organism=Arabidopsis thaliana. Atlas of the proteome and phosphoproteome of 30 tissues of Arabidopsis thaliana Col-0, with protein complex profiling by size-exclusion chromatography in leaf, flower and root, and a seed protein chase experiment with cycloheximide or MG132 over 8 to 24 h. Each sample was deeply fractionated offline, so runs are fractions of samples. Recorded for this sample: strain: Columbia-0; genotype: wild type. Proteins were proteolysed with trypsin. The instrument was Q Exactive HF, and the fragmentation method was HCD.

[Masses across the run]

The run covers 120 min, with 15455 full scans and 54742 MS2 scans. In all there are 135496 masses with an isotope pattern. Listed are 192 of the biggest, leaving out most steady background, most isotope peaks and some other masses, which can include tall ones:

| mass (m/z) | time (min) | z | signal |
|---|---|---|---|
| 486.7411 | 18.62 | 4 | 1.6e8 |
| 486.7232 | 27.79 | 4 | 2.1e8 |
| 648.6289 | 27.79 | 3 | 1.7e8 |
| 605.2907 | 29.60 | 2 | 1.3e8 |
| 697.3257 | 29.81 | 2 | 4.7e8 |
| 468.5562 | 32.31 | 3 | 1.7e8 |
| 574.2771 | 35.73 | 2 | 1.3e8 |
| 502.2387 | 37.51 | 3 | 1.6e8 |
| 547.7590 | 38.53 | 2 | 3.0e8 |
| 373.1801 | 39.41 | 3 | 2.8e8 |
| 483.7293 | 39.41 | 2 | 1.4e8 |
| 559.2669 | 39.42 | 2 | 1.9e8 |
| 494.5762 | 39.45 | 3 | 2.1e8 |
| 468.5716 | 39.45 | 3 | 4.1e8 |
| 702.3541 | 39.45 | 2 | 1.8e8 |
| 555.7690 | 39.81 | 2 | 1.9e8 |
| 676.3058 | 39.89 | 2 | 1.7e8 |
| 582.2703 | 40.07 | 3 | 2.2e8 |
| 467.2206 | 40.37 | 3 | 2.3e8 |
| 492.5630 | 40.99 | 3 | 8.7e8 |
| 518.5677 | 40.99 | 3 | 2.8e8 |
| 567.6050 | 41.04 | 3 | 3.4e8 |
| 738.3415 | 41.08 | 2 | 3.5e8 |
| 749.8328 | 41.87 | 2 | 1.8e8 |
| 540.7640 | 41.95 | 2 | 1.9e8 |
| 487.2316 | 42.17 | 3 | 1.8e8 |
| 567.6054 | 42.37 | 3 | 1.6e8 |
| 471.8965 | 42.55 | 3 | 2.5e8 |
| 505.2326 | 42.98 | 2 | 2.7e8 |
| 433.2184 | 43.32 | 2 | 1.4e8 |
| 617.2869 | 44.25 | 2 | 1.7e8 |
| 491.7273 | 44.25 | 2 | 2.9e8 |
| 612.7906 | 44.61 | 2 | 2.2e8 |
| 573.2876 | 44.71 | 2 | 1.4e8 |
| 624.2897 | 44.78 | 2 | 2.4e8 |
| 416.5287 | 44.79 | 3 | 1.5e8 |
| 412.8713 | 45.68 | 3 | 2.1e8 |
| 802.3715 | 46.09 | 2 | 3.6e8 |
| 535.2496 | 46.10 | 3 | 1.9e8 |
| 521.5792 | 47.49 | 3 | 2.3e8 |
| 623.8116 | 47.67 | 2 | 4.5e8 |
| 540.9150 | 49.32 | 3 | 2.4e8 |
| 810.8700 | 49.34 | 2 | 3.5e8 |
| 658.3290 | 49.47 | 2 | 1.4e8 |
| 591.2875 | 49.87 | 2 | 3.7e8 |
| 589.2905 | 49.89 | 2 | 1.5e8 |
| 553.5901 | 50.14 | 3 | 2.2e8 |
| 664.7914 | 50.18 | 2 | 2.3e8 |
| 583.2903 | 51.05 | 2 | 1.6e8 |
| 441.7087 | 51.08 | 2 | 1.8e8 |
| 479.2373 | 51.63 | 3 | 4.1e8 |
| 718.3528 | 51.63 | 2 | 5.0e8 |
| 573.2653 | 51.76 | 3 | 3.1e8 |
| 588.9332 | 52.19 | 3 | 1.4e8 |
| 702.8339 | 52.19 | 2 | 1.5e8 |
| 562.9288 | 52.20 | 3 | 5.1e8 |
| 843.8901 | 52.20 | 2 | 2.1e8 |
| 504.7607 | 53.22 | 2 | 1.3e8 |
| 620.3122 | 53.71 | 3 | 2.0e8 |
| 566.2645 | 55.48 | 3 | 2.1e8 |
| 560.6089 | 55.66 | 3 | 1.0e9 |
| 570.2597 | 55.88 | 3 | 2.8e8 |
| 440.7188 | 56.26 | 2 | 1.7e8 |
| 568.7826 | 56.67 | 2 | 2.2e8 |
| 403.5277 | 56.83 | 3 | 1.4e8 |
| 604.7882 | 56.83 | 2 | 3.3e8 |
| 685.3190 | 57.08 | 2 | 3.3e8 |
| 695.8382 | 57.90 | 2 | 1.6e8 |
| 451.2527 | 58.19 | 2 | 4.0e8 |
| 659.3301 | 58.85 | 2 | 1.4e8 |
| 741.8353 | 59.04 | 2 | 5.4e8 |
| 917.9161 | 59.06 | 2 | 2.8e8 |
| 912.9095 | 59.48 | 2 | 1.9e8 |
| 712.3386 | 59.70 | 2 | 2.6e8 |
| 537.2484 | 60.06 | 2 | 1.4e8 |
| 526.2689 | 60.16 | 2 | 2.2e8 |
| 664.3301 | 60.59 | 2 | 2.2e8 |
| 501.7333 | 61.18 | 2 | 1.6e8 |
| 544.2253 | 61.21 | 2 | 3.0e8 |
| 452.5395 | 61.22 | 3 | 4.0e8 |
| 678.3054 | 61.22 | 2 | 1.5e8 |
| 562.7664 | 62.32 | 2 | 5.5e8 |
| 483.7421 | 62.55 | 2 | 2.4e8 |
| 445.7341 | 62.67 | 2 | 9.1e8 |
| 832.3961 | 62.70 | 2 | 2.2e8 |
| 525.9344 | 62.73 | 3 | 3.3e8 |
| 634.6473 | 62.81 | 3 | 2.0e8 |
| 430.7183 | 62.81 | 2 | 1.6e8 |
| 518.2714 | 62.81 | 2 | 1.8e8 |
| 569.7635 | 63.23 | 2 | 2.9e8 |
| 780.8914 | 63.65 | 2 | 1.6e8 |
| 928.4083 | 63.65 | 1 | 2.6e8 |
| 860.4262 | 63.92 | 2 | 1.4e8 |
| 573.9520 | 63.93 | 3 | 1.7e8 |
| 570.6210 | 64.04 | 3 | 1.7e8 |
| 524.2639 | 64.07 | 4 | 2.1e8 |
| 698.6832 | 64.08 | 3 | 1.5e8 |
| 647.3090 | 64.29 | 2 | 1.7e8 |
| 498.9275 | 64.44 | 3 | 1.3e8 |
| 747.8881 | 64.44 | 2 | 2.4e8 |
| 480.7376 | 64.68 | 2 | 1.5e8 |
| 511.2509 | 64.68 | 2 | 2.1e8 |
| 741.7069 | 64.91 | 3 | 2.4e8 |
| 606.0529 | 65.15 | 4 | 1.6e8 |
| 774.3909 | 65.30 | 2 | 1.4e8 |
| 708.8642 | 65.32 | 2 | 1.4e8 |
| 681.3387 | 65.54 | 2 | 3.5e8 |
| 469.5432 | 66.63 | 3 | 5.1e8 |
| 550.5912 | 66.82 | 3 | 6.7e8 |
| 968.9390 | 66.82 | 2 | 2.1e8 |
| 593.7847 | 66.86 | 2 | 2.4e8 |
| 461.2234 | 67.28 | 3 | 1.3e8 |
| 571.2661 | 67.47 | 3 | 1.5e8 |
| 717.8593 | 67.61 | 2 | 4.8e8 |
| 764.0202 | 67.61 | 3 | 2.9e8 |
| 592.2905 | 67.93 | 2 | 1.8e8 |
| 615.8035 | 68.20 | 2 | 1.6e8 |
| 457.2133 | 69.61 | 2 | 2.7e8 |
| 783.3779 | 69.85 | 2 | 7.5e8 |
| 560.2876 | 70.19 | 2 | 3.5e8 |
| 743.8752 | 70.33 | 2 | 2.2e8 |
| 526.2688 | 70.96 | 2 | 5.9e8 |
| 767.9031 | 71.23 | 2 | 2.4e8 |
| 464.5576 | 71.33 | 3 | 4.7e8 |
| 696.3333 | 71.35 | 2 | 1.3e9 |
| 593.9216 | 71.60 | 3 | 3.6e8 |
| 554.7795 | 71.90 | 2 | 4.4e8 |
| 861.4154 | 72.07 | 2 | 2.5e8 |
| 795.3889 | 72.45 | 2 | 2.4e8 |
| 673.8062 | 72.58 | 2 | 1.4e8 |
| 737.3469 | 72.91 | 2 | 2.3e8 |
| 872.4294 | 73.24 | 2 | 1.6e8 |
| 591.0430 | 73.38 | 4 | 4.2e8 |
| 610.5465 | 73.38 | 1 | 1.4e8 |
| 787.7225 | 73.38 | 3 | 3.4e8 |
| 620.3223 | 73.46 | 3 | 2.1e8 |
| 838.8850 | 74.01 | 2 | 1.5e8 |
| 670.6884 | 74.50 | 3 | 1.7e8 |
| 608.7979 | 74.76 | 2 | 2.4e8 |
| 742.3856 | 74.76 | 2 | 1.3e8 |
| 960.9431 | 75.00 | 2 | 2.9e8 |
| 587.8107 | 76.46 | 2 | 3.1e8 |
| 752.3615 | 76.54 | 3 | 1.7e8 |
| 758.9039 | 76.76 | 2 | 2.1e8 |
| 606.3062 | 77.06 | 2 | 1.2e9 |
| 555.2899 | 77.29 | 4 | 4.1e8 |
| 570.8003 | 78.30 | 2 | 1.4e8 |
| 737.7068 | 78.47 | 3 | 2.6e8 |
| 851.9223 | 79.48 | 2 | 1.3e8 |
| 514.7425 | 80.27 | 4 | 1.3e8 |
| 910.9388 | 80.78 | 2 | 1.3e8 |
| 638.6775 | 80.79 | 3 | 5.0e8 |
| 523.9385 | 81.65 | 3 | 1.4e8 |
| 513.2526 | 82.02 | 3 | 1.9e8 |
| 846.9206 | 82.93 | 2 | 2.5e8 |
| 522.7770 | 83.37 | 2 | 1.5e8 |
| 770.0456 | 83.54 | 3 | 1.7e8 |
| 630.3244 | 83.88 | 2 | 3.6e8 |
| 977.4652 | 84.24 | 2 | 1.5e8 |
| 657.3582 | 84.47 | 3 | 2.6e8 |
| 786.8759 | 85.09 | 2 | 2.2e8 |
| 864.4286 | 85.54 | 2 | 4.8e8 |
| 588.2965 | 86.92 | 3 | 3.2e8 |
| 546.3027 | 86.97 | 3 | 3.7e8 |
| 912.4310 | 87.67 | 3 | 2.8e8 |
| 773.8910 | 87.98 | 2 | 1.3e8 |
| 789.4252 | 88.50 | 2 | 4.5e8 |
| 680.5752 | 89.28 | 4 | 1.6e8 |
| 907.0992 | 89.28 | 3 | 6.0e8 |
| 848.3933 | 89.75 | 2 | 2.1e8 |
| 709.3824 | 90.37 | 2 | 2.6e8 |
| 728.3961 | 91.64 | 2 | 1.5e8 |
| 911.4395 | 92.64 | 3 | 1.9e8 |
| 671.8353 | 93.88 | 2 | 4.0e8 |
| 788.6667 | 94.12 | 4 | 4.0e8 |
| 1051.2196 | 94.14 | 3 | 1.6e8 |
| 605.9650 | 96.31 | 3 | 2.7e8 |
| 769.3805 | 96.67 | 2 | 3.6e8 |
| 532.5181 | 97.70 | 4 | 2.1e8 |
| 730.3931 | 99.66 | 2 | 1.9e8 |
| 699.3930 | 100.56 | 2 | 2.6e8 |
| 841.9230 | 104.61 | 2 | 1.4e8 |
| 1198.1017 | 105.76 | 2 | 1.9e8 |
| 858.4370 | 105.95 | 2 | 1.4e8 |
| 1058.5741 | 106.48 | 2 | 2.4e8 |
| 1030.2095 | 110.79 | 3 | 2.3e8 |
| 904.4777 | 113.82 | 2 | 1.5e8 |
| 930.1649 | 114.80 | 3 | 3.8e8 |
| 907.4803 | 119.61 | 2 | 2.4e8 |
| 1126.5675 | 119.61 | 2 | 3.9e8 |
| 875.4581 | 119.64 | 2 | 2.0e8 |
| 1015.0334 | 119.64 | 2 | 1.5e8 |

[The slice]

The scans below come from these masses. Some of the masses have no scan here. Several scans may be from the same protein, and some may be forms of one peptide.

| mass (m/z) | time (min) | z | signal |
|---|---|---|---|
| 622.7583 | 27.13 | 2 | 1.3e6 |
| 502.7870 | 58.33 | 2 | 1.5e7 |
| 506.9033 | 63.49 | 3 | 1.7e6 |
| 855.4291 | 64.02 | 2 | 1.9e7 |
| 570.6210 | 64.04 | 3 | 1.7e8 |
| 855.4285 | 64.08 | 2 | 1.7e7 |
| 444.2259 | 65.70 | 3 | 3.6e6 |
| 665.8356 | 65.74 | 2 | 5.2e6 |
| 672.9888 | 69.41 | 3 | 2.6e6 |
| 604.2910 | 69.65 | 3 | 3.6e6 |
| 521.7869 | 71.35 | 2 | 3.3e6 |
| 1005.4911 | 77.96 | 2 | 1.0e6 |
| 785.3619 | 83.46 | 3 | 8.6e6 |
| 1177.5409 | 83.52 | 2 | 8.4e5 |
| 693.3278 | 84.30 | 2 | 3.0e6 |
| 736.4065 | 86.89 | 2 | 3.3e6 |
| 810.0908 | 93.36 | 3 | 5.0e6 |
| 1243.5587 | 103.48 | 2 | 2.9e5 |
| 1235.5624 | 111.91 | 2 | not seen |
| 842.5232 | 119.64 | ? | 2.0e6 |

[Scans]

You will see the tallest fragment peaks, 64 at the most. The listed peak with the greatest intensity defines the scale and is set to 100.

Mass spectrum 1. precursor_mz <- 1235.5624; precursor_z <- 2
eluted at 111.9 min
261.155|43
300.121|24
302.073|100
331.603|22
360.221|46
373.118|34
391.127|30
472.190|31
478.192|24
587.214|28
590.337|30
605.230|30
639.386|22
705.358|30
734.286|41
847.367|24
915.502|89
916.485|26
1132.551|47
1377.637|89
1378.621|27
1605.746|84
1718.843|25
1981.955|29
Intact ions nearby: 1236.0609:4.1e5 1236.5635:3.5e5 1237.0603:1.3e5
Interpreted peaks: 261.16 y2 +NK; 360.22 y3 +V; 590.34 y5 +MV; 705.36 y6 +D; 915.50 y8 +PI; 1132.55 y10 +GC(+57.02); 1377.64 y12 +NM; 1605.75 y14 +DI; 1718.84 y15 +I; 391.13 b3 +EC(+57.02)T; 605.23 b5 +VD; 373.12 b3-H2O; 472.19 b4-H2O; 587.21 b5-H2O; 734.29 b6-H2O; 847.37 b7-H2O
Candidate: EC(+57.02)TVDFIDINMGC(+57.02)PIDMVVNK (secure, 99%)

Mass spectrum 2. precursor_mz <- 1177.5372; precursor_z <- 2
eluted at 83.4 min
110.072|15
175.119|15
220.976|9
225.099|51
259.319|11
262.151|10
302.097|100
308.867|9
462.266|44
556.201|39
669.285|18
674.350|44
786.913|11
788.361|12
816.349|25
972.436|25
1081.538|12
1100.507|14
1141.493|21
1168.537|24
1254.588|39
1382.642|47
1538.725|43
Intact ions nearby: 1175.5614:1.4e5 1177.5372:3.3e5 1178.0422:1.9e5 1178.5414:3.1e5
Interpreted peaks: 175.12 y1 +R; 262.15 y2 +S; 462.27 y4 +TV; 674.35 y6 +PD; 1141.49 y10; 1254.59 y11 +I; 1382.64 y12 +Q; 1538.73 y14 +GV; 225.10 b2 +HS; 556.20 b5 +SED; 669.29 b6 +L; 816.35 b7 +F; 972.44 b9 +GV; 1100.51 b10 +Q; 788.36 a7; 1168.54 prec-H2O++; 110.07 immonium H
Candidate: HSSEDLFGVQIC(+57.02)GSYPDTVSR (secure, 99%)

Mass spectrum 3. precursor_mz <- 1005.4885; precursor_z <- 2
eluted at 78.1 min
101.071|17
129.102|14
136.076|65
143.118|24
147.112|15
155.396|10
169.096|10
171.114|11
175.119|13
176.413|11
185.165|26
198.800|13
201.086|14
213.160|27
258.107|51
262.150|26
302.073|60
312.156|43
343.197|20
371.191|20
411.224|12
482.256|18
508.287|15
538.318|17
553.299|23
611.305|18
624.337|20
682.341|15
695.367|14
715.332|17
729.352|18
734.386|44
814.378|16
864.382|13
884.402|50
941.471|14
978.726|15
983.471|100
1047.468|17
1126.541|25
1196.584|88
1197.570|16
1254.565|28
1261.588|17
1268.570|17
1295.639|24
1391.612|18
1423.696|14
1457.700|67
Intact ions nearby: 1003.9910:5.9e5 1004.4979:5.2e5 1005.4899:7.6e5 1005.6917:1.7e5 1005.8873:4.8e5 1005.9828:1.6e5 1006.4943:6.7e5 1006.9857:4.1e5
Interpreted peaks: 147.11 y1 +K; 611.31 y5; 682.34 y6 +A; 884.40 y8 +SD; 983.47 y9 +V; 1196.58 y11 +NV; 1295.64 y12 +V; 1423.70 y13 +Q; 201.09 b2 +AE; 258.11 b3 +G; 371.19 b4 +I; 715.33 b7 +SEQ; 814.38 b8 +V; 129.10 y1-H2O; 343.20 a4; 143.12 internal GI-CO; 171.11 internal GI; 101.07 immonium Q; 136.08 immonium Y
Candidate: AEGISEQVNVVSDAYEATK (secure, 99%)

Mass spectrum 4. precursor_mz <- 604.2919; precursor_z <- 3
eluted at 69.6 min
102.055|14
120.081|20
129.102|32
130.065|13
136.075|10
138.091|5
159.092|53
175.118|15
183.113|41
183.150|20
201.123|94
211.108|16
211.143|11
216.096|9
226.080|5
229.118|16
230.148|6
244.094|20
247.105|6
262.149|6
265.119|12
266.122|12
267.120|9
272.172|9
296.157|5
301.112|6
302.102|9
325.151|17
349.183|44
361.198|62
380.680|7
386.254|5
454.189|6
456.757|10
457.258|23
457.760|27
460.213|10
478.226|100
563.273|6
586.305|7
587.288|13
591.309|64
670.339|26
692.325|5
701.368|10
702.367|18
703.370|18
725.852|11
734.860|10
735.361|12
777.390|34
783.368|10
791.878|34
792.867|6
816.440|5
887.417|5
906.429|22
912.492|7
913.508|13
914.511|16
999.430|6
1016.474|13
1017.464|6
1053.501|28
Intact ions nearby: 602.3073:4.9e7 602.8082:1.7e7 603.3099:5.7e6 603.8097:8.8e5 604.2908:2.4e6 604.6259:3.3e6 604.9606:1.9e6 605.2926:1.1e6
Interpreted peaks: 175.12 y1 +R; 262.15 y2 +S; 349.18 y3 +S; 478.23 y4 +E; 591.31 y5 +L; 296.16 y5++; 777.39 y6 +W; 906.43 y7 +E; 1053.50 y8 +F; 670.34 y11++ +GTK; 734.86 y12++ +E; 791.88 y13++ +N; 229.12 b2 +EV; 460.21 y4-H2O; 380.68 y6-NH3++; 725.85 y12-H2O++; 783.37 y13-NH3++; 211.11 b2-H2O; 325.15 b3-H2O; 454.19 b4-H2O; 887.42 b8-H2O; 1016.47 b9-H2O; 1017.46 b9-NH3; 102.06 a1; 201.12 a2; 216.10 internal NE-CO; 226.08 internal NE-H2O; 230.15 internal TK; 244.09 internal NE; 301.11 internal NEG; 120.08 immonium F; 159.09 immonium W; 735.36 y12++ 13C
Candidate: EVNEGTKFEWLESSR (secure, 99%)

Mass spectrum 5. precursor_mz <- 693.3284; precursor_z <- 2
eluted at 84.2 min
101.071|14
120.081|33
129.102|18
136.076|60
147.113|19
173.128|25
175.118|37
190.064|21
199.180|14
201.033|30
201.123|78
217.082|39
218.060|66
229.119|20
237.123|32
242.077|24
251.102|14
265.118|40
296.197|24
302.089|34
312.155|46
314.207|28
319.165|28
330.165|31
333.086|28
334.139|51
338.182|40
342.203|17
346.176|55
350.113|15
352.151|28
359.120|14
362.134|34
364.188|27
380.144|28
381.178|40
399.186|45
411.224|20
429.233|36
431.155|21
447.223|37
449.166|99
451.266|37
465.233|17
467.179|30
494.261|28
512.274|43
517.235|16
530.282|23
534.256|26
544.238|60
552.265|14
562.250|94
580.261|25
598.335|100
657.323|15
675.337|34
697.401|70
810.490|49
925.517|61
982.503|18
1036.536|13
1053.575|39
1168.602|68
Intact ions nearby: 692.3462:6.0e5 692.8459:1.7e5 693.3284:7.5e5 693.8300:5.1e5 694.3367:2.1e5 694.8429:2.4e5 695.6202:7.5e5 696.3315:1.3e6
Interpreted peaks: 175.12 y1 +R; 338.18 y2 +Y; 451.27 y3 +L; 598.34 y4 +F; 697.40 y5 +V; 810.49 y6 +L; 925.52 y7 +D; 1053.58 y8 +Q; 1168.60 y9 +D; 218.06 b2 +GC(+57.02); 333.09 b3 +D; 1036.54 y8-NH3; 190.06 a2; 359.12 internal DQD; 101.07 immonium Q; 120.08 immonium F; 136.08 immonium Y
Candidate: GC(+57.02)DQDLVFLYR (secure, 99%)

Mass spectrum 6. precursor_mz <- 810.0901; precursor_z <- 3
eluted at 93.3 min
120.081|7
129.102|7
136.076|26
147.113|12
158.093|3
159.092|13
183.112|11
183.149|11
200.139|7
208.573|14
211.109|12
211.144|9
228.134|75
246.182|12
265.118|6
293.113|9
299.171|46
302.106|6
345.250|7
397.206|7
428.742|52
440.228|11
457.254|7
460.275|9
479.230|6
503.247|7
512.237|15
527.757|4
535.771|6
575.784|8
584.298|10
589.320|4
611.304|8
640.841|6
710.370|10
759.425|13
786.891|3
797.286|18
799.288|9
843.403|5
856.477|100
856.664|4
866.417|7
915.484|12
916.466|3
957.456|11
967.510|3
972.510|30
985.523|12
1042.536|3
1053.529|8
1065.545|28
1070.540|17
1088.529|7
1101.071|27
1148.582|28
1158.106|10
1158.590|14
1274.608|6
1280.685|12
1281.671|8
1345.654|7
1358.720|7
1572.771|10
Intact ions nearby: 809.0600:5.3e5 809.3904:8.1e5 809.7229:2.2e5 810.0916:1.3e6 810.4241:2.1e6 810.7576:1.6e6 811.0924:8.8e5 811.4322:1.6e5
Interpreted peaks: 147.11 y1 +K; 246.18 y2 +V; 345.25 y3 +V; 460.28 y4 +D; 589.32 y5 +E; 759.43 y7 +GL; 856.48 y8 +P; 428.74 y8++; 985.52 y9 +E; 1148.58 y10 +Y; 1358.72 y12 +PI; 915.48 y16++; 972.51 y17++ +N; 1065.55 y18++ +W; 1101.07 y19++ +A; 228.13 b2 +IN; 299.17 b3 +A; 957.46 b8; 479.23 b8++; 1070.54 b9 +L; 535.77 b9++; 584.30 b10++ +P; 1280.69 b11 +I; 640.84 b11++; 1572.77 b13 +YE; 786.89 b13++; 129.10 y1-H2O; 967.51 y9-H2O; 211.11 b2-NH3; 575.78 b10-NH3++; 200.14 a2; 1042.54 a9; 183.15 internal LP-CO; 211.14 internal LP; 265.12 internal YE-CO; 293.11 internal YE; 397.21 internal EPGL; 503.25 internal PIYE; 512.24 internal PGLED; 611.30 internal PGLEDV; 136.08 immonium Y; 159.09 immonium W
Candidate: INAWNSDRLPIYEPGLEDVVK (secure, 99%)

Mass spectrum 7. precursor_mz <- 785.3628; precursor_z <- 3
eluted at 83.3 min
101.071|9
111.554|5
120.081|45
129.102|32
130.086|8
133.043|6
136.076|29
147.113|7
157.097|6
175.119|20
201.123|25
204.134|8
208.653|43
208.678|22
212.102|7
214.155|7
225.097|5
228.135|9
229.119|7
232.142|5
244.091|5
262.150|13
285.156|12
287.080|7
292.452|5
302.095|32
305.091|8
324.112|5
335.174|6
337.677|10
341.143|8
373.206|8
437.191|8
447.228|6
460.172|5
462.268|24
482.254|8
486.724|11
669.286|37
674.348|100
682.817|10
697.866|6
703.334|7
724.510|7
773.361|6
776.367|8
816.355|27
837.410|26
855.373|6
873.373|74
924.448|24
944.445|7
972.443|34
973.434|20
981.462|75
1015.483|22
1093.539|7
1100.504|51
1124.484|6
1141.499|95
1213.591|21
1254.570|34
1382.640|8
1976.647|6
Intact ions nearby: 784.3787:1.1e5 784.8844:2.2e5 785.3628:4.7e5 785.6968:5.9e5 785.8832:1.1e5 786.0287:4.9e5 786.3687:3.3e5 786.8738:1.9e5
Same neutral mass as scan 2, at another charge and at about the same time. Shared peaks include scan 2's b10, y1, y2, y4, y6, y10, y11 and y12.
Interpreted peaks: 175.12 y1 +R; 262.15 y2 +S; 462.27 y4 +TV; 674.35 y6 +PD; 337.68 y6++; 837.41 y7 +Y; 924.45 y8 +S; 981.46 y9 +G; 1141.50 y10 +C(+57.02); 1254.57 y11 +I; 1382.64 y12 +Q; 225.10 b2 +HS; 669.29 b6; 816.36 b7 +F; 873.37 b8 +G; 437.19 b8++; 972.44 b9 +V; 486.72 b9++; 1100.50 b10 +Q; 1213.59 b11 +I; 1124.48 y10-NH3; 682.82 y12-H2O++; 855.37 b8-H2O; 944.45 a9; 129.10 internal GV-CO; 157.10 internal GV; 201.12 internal TV; 228.14 internal VQ; 229.12 internal DL; 285.16 internal GVQ; 287.08 internal C(+57.02)GS-H2O; 305.09 internal C(+57.02)GS; 101.07 immonium Q; 120.08 immonium F; 133.04 immonium C(cam); 136.08 immonium Y
Candidate: HSSEDLFGVQIC(+57.02)GSYPDTVSR (secure, 99%)

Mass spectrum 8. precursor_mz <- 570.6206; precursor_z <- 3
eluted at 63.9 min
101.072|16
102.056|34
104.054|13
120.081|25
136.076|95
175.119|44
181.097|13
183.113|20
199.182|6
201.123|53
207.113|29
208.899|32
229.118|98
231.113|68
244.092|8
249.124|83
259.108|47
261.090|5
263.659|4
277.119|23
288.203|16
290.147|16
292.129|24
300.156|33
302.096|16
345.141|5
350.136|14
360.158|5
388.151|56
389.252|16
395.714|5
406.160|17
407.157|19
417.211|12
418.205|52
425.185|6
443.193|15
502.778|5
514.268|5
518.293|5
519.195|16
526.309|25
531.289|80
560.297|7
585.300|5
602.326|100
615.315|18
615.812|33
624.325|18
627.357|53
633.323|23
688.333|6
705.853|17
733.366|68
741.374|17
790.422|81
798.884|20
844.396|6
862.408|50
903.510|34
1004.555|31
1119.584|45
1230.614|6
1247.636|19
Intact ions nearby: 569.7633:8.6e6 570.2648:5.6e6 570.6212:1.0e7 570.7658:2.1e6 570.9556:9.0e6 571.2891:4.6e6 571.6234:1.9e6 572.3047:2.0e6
Interpreted peaks: 175.12 y1 +R; 288.20 y2 +L; 389.25 y3 +T; 526.31 y4 +H; 263.66 y4++; 627.36 y5 +T; 790.42 y6 +Y; 395.71 y6++; 903.51 y7 +L; 1004.56 y8 +T; 502.78 y8++; 1119.58 y9 +D; 560.30 y9++; 1247.64 y10 +Q; 624.33 y10++; 705.85 y11++ +Y; 741.37 y12++ +A; 798.88 y13++ +D; 229.12 b2 +ID; 300.16 b3 +A; 1230.61 y10-NH3; 615.32 y10-H2O++; 615.81 y10-NH3++; 201.12 a2; 244.09 internal QD; 292.13 internal YQ; 345.14 internal QDT; 350.14 internal DAY; 407.16 internal YQD; 101.07 immonium Q; 136.08 immonium Y
Candidate: IDAYQDTLYTHTLR (secure, 99%)
Probable second peptide in the scan: EFEMALQDR, charge 2, m/z 569.76; its peaks: 277.12 b2; 290.15 y2; 406.16 b3; 418.21 y3; 531.29 y4; 602.33 y5; 733.37 y6; 862.41 y7

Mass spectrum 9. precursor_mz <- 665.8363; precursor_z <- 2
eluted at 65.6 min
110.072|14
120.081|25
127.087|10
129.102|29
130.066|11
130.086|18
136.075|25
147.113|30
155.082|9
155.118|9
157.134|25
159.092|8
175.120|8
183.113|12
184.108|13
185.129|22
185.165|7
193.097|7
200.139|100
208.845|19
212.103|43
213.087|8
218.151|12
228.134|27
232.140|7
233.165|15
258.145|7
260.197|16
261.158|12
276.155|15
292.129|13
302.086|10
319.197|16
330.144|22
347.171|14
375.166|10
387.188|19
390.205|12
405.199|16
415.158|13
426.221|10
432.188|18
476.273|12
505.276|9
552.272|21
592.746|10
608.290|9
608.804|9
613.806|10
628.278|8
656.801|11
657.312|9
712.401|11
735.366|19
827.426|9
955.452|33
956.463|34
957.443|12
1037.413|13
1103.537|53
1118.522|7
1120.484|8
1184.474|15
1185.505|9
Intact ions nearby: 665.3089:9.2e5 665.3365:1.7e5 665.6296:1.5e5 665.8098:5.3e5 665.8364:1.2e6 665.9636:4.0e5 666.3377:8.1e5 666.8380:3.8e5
Interpreted peaks: 147.11 y1 +K; 260.20 y2 +L; 476.27 y4 +SE; 712.40 y6 +HV; 827.43 y7 +D; 956.46 y8 +E; 1103.54 y9 +F; 552.27 y9++; 228.13 b2 +NI; 129.10 y1-H2O; 130.09 y1-NH3; 200.14 a2; 390.21 internal IFE; 110.07 immonium H; 120.08 immonium F
Candidate: NIFEDHVSELK (secure, 99%)

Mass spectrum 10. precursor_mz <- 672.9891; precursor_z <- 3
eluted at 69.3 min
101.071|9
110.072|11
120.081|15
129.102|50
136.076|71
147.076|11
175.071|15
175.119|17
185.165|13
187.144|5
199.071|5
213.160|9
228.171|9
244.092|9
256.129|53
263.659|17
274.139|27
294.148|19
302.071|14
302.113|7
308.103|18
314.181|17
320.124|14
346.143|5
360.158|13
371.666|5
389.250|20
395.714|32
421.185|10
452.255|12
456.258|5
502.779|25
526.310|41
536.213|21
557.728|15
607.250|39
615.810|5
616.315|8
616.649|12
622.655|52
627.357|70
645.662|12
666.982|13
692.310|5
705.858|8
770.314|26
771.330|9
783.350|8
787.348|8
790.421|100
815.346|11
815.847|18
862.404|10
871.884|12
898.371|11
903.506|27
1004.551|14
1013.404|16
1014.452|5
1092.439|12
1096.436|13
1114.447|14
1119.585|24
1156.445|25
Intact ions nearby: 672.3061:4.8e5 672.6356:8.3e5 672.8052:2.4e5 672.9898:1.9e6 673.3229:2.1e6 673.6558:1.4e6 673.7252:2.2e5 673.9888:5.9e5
Relative to scan 8, this peptide measures about 307.11 Da heavier. The peaks in common include that scan's y5, y6, y6++, y7, y8, y8++, y9 and y11++. Moved by the same mass: scan 8's b2 to 536.21 (b4 here), b3 to 607.25 (b5 here).
Interpreted peaks: 175.12 y1 +R; 389.25 y3 +TL; 526.31 y4 +H; 263.66 y4++; 627.36 y5 +T; 314.18 y5++; 790.42 y6 +Y; 395.71 y6++; 903.51 y7 +L; 452.26 y7++; 1004.55 y8 +T; 502.78 y8++; 1119.59 y9 +D; 705.86 y11++ +YQ; 622.66 y15+++; 308.10 b2 +C(+47.98)R; 421.19 b3 +I; 536.21 b4 +D; 607.25 b5 +A; 770.31 b6 +Y; 898.37 b7 +Q; 1013.40 b8 +D; 1114.45 b9 +T; 557.73 b9++; 615.81 y10-NH3++; 1096.44 b9-H2O; 666.98 prec-H2O+++; 244.09 internal QD; 456.26 internal RIDA; 101.07 immonium Q; 110.07 immonium H; 136.08 immonium Y
Candidate: C(+47.98)RIDAYQDTLYTHTLR (probable, 90%)

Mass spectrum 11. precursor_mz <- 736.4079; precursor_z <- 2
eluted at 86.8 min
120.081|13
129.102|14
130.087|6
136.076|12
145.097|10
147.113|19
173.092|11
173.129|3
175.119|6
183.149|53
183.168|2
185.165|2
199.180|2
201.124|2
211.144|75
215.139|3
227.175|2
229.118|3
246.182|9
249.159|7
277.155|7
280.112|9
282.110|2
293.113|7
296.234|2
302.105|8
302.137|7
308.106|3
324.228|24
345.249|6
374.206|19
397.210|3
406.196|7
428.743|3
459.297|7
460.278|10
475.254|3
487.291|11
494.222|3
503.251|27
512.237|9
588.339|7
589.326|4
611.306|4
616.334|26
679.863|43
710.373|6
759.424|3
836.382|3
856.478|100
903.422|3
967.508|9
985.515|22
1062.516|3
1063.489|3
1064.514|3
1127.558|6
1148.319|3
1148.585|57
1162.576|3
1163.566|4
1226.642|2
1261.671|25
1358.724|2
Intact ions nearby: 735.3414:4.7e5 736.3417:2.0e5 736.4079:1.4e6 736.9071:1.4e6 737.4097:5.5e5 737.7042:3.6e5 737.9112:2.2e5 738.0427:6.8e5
Compared with scan 6, the neutral mass is about 956.45 Da lighter. Shared peaks include that scan's y4, y5, y7, y8, y8++, y9, y10 and y12. Shifted by that mass: scan 6's b11 to 324.23 (b3 here), b13 to 616.33 (b5 here).
Interpreted peaks: 147.11 y1 +K; 246.18 y2 +V; 345.25 y3 +V; 460.28 y4 +D; 589.33 y5 +E; 759.42 y7 +GL; 856.48 y8 +P; 428.74 y8++; 985.52 y9 +E; 1148.59 y10 +Y; 1261.67 y11 +I; 1358.72 y12 +P; 679.86 y12++; 211.14 b2 +LP; 324.23 b3 +I; 487.29 b4 +Y; 616.33 b5 +E; 1127.56 b10; 1226.64 b11 +V; 129.10 y1-H2O; 130.09 y1-NH3; 967.51 y9-H2O; 183.15 a2; 296.23 a3; 459.30 a4; 588.34 a5; 249.16 internal IY-CO; 277.16 internal IY; 293.11 internal YE; 374.21 internal PIY; 397.21 internal EPGL; 406.20 internal IYE; 503.25 internal PIYE; 512.24 internal PGLED; 611.31 internal PGLEDV; 136.08 immonium Y
Candidate: LPIYEPGLEDVVK (secure, 99%)

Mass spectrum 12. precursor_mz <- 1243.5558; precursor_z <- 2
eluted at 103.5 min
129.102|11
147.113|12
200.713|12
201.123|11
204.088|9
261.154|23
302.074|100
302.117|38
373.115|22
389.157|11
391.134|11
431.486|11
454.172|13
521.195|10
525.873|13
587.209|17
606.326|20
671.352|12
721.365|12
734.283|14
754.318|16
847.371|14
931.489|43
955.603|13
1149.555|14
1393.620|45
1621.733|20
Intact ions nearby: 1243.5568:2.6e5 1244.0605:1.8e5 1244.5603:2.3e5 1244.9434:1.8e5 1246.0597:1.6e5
Against scan 1, this peptide measures about 15.99 Da heavier. Shared peaks include that scan's y2. Moved by the same mass: that scan's y5 to 606.33, y8 to 931.49, y12 to 1393.62, y14 to 1621.73.
Interpreted peaks: 147.11 y1 +K; 261.15 y2 +N; 606.33 y5 +M(+15.99)VV; 931.49 y8 +PID; 1393.62 y12; 1621.73 y14 +DI; 129.10 y1-H2O; 373.12 b3-H2O; 587.21 b5-H2O; 734.28 b6-H2O; 847.37 b7-H2O; 201.12 internal TV
Candidate: EC(+57.02)TVDFIDINMGC(+57.02)PIDM(+15.99)VVNK (probable, 90%)

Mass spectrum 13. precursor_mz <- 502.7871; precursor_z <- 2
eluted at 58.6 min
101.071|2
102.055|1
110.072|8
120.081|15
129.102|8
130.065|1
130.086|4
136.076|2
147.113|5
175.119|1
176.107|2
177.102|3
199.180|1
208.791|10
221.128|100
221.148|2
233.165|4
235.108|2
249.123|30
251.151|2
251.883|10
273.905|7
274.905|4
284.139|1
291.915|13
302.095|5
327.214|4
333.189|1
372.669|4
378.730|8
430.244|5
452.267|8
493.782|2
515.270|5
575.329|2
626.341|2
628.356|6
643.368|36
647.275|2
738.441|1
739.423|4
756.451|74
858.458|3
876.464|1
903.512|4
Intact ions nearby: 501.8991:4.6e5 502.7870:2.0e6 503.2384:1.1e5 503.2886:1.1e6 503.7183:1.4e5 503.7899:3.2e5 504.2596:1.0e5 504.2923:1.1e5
Interpreted peaks: 147.11 y1 +K; 333.19 y2 +W; 430.24 y3 +P; 643.37 y5 +GR; 756.45 y6 +L; 378.73 y6++; 903.51 y7 +F; 452.27 y7++; 249.12 b2 +TF; 575.33 b5 +LGR; 858.46 b7 +PW; 129.10 y1-H2O; 130.09 y1-NH3; 626.34 y5-NH3; 739.42 y6-NH3; 221.13 a2; 493.78 prec-H2O++; 284.14 internal PW; 327.21 internal LGR; 120.08 immonium F
Candidate: TFLGRPWK (secure, 99%)

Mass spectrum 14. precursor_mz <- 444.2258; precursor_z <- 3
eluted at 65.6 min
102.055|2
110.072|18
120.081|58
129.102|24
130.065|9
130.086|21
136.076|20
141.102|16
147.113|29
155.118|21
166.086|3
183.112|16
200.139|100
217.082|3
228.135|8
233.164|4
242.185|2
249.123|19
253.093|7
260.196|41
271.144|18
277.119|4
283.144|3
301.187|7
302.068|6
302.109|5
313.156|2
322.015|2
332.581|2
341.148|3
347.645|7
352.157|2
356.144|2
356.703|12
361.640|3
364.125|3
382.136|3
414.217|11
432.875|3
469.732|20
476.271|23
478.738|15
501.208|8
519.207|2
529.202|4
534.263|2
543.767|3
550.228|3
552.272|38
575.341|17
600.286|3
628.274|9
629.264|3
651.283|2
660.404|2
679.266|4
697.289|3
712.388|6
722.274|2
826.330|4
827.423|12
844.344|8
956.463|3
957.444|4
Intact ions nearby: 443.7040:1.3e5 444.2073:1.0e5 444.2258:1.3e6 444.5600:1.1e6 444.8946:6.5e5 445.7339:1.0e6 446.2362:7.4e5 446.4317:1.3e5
Same neutral mass as scan 9, at another charge and at about the same time. Shared peaks include scan 9's b2, y1, y2, y4, y7, y8 and y9++.
Interpreted peaks: 147.11 y1 +K; 260.20 y2 +L; 476.27 y4 +SE; 575.34 y5 +V; 356.70 y6++ +H; 827.42 y7 +D; 414.22 y7++; 956.46 y8 +E; 478.74 y8++; 552.27 y9++ +F; 228.14 b2 +NI; 129.10 y1-H2O; 130.09 y1-NH3; 242.19 y2-H2O; 469.73 y8-H2O++; 200.14 a2; 217.08 internal SE; 249.12 internal FE-CO; 253.09 internal DH; 277.12 internal FE; 364.13 internal EDH-H2O; 382.14 internal EDH; 529.20 internal FEDH; 102.06 immonium E; 110.07 immonium H; 120.08 immonium F
Candidate: NIFEDHVSELK (secure, 99%)

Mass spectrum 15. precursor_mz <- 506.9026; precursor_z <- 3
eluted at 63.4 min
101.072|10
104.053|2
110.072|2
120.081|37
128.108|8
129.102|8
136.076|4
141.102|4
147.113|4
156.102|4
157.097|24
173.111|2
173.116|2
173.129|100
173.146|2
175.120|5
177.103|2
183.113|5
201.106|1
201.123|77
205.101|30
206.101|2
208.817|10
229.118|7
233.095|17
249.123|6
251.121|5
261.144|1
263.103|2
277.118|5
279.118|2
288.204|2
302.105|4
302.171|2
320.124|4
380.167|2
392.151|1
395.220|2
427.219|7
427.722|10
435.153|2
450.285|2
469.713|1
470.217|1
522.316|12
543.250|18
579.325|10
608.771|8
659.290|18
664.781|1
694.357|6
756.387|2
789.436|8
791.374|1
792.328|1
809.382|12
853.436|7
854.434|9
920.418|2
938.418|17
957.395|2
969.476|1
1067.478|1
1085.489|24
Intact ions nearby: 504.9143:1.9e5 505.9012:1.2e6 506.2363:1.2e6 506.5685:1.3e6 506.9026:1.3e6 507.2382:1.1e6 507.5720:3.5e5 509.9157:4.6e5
Interpreted peaks: 147.11 y1 +K; 450.29 y3 +RF; 579.33 y4 +E; 694.36 y5 +D; 809.38 y6 +D; 938.42 y7 +E; 469.71 y7++; 1085.49 y8 +F; 543.25 y8++; 608.77 y9++ +M; 659.29 y10++ +T; 201.12 b2 +TV; 302.17 b3 +T; 129.10 y1-H2O; 791.37 y6-H2O; 920.42 y7-H2O; 1067.48 y8-H2O; 183.11 b2-H2O; 173.13 a2; 205.10 internal TM-CO; 233.10 internal TM; 249.12 internal FE-CO; 251.12 internal MF-CO; 277.12 internal FE; 279.12 internal MF; 380.17 internal TMF; 104.05 immonium M; 120.08 immonium F; 470.22 y7++ 13C
Candidate: TVTMFEDDERFK as its M+1 isotope (secure, 99%)

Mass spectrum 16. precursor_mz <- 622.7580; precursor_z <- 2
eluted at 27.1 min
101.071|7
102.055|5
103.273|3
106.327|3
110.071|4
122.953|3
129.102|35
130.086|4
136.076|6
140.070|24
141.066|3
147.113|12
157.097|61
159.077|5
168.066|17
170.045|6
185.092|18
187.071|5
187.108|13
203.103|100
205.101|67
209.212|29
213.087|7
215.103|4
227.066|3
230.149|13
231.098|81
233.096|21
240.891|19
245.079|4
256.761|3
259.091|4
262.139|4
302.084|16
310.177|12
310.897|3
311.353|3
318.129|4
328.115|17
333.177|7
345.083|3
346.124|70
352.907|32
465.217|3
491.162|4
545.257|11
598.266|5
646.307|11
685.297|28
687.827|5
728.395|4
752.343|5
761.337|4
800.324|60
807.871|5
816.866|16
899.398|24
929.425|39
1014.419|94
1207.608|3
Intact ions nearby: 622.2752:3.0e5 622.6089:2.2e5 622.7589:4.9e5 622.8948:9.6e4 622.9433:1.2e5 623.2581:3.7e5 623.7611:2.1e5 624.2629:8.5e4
Interpreted peaks: 147.11 y1 +K; 310.18 y2 +Y; 598.27 y4 +C(+57.02)Q; 685.30 y5 +S; 800.32 y6 +D; 899.40 y7 +V; 1014.42 y8 +D; 231.10 b2 +TE; 346.12 b3 +D; 129.10 y1-H2O; 130.09 y1-NH3; 213.09 b2-H2O; 328.12 b3-H2O; 203.10 a2; 318.13 a3; 187.11 internal DV-CO; 215.10 internal DV; 101.07 immonium Q; 102.06 immonium E; 136.08 immonium Y
Candidate: TEDVDSC(+57.02)QYK (secure, 99%)

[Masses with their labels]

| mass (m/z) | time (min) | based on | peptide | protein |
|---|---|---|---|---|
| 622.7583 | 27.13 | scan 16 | TEDVDSC(+57.02)QYK | At4g38890 |
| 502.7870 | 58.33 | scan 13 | TFLGRPWK | PME18 (or a close relative) |
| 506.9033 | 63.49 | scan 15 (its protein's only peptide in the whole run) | TVTMFEDDERFK as its M+1 isotope | PRP40B (rests on one peptide) |
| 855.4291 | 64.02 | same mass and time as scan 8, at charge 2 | IDAYQDTLYTHTLR | PME18 |
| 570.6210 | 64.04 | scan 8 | IDAYQDTLYTHTLR | PME18 |
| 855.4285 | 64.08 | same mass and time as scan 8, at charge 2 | IDAYQDTLYTHTLR | PME18 |
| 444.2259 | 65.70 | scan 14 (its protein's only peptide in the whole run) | NIFEDHVSELK | PRP40B (rests on one peptide) |
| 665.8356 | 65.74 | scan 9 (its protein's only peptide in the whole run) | NIFEDHVSELK | PRP40B (rests on one peptide) |
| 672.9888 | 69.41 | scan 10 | C(+47.98)RIDAYQDTLYTHTLR | PME18 |
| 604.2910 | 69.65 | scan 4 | EVNEGTKFEWLESSR | MSH7 |
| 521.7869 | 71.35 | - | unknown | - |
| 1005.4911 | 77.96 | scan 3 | AEGISEQVNVVSDAYEATK | UGD1 |
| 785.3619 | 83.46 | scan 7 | HSSEDLFGVQIC(+57.02)GSYPDTVSR | At4g38890 |
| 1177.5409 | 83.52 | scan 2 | HSSEDLFGVQIC(+57.02)GSYPDTVSR | At4g38890 |
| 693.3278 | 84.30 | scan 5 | GC(+57.02)DQDLVFLYR | MSH7 |
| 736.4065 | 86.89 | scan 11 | LPIYEPGLEDVVK | UGD1 |
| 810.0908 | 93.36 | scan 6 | INAWNSDRLPIYEPGLEDVVK | UGD1 |
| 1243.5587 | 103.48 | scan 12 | EC(+57.02)TVDFIDINMGC(+57.02)PIDM(+15.99)VVNK | At4g38890 |
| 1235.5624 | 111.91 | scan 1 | EC(+57.02)TVDFIDINMGC(+57.02)PIDMVVNK | At4g38890 |
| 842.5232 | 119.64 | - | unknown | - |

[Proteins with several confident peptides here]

- Scans 1, 2, 7, 12 and 16: 3 peptides of tRNA-dihydrouridine(47) synthase [NAD(P)(+)]-like (At4g38890, Q9T0J6). These scans cover residues 106-115, 389-409 and 417-437 of its 691 residues.
- Scans 3, 6 and 11: 3 peptides of UDP-glucose 6-dehydrogenase 1 (UGD1, Q9FZE1). These scans cover residues 39-59 and 394-412 of its 481 residues.
- Scans 4 and 5: 2 peptides of DNA mismatch repair protein MSH7 (MSH7, Q9SMV7). These scans cover residues 224-238 and 1000-1010 of its 1109 residues.
- Scans 8, 10 and 13: 3 peptides of Pectinesterase/pectinesterase inhibitor 18 (PME18, Q1JPL7). These scans cover residues 367-382 and 459-466 of its 557 residues. 1 of the peptides could also come from a close relative.
- Scans 9, 14 and 15: 2 peptides of Pre-mRNA-processing protein 40B (PRP40B, F4JCC1). These scans cover residues 543-554 and 564-574 of its 992 residues.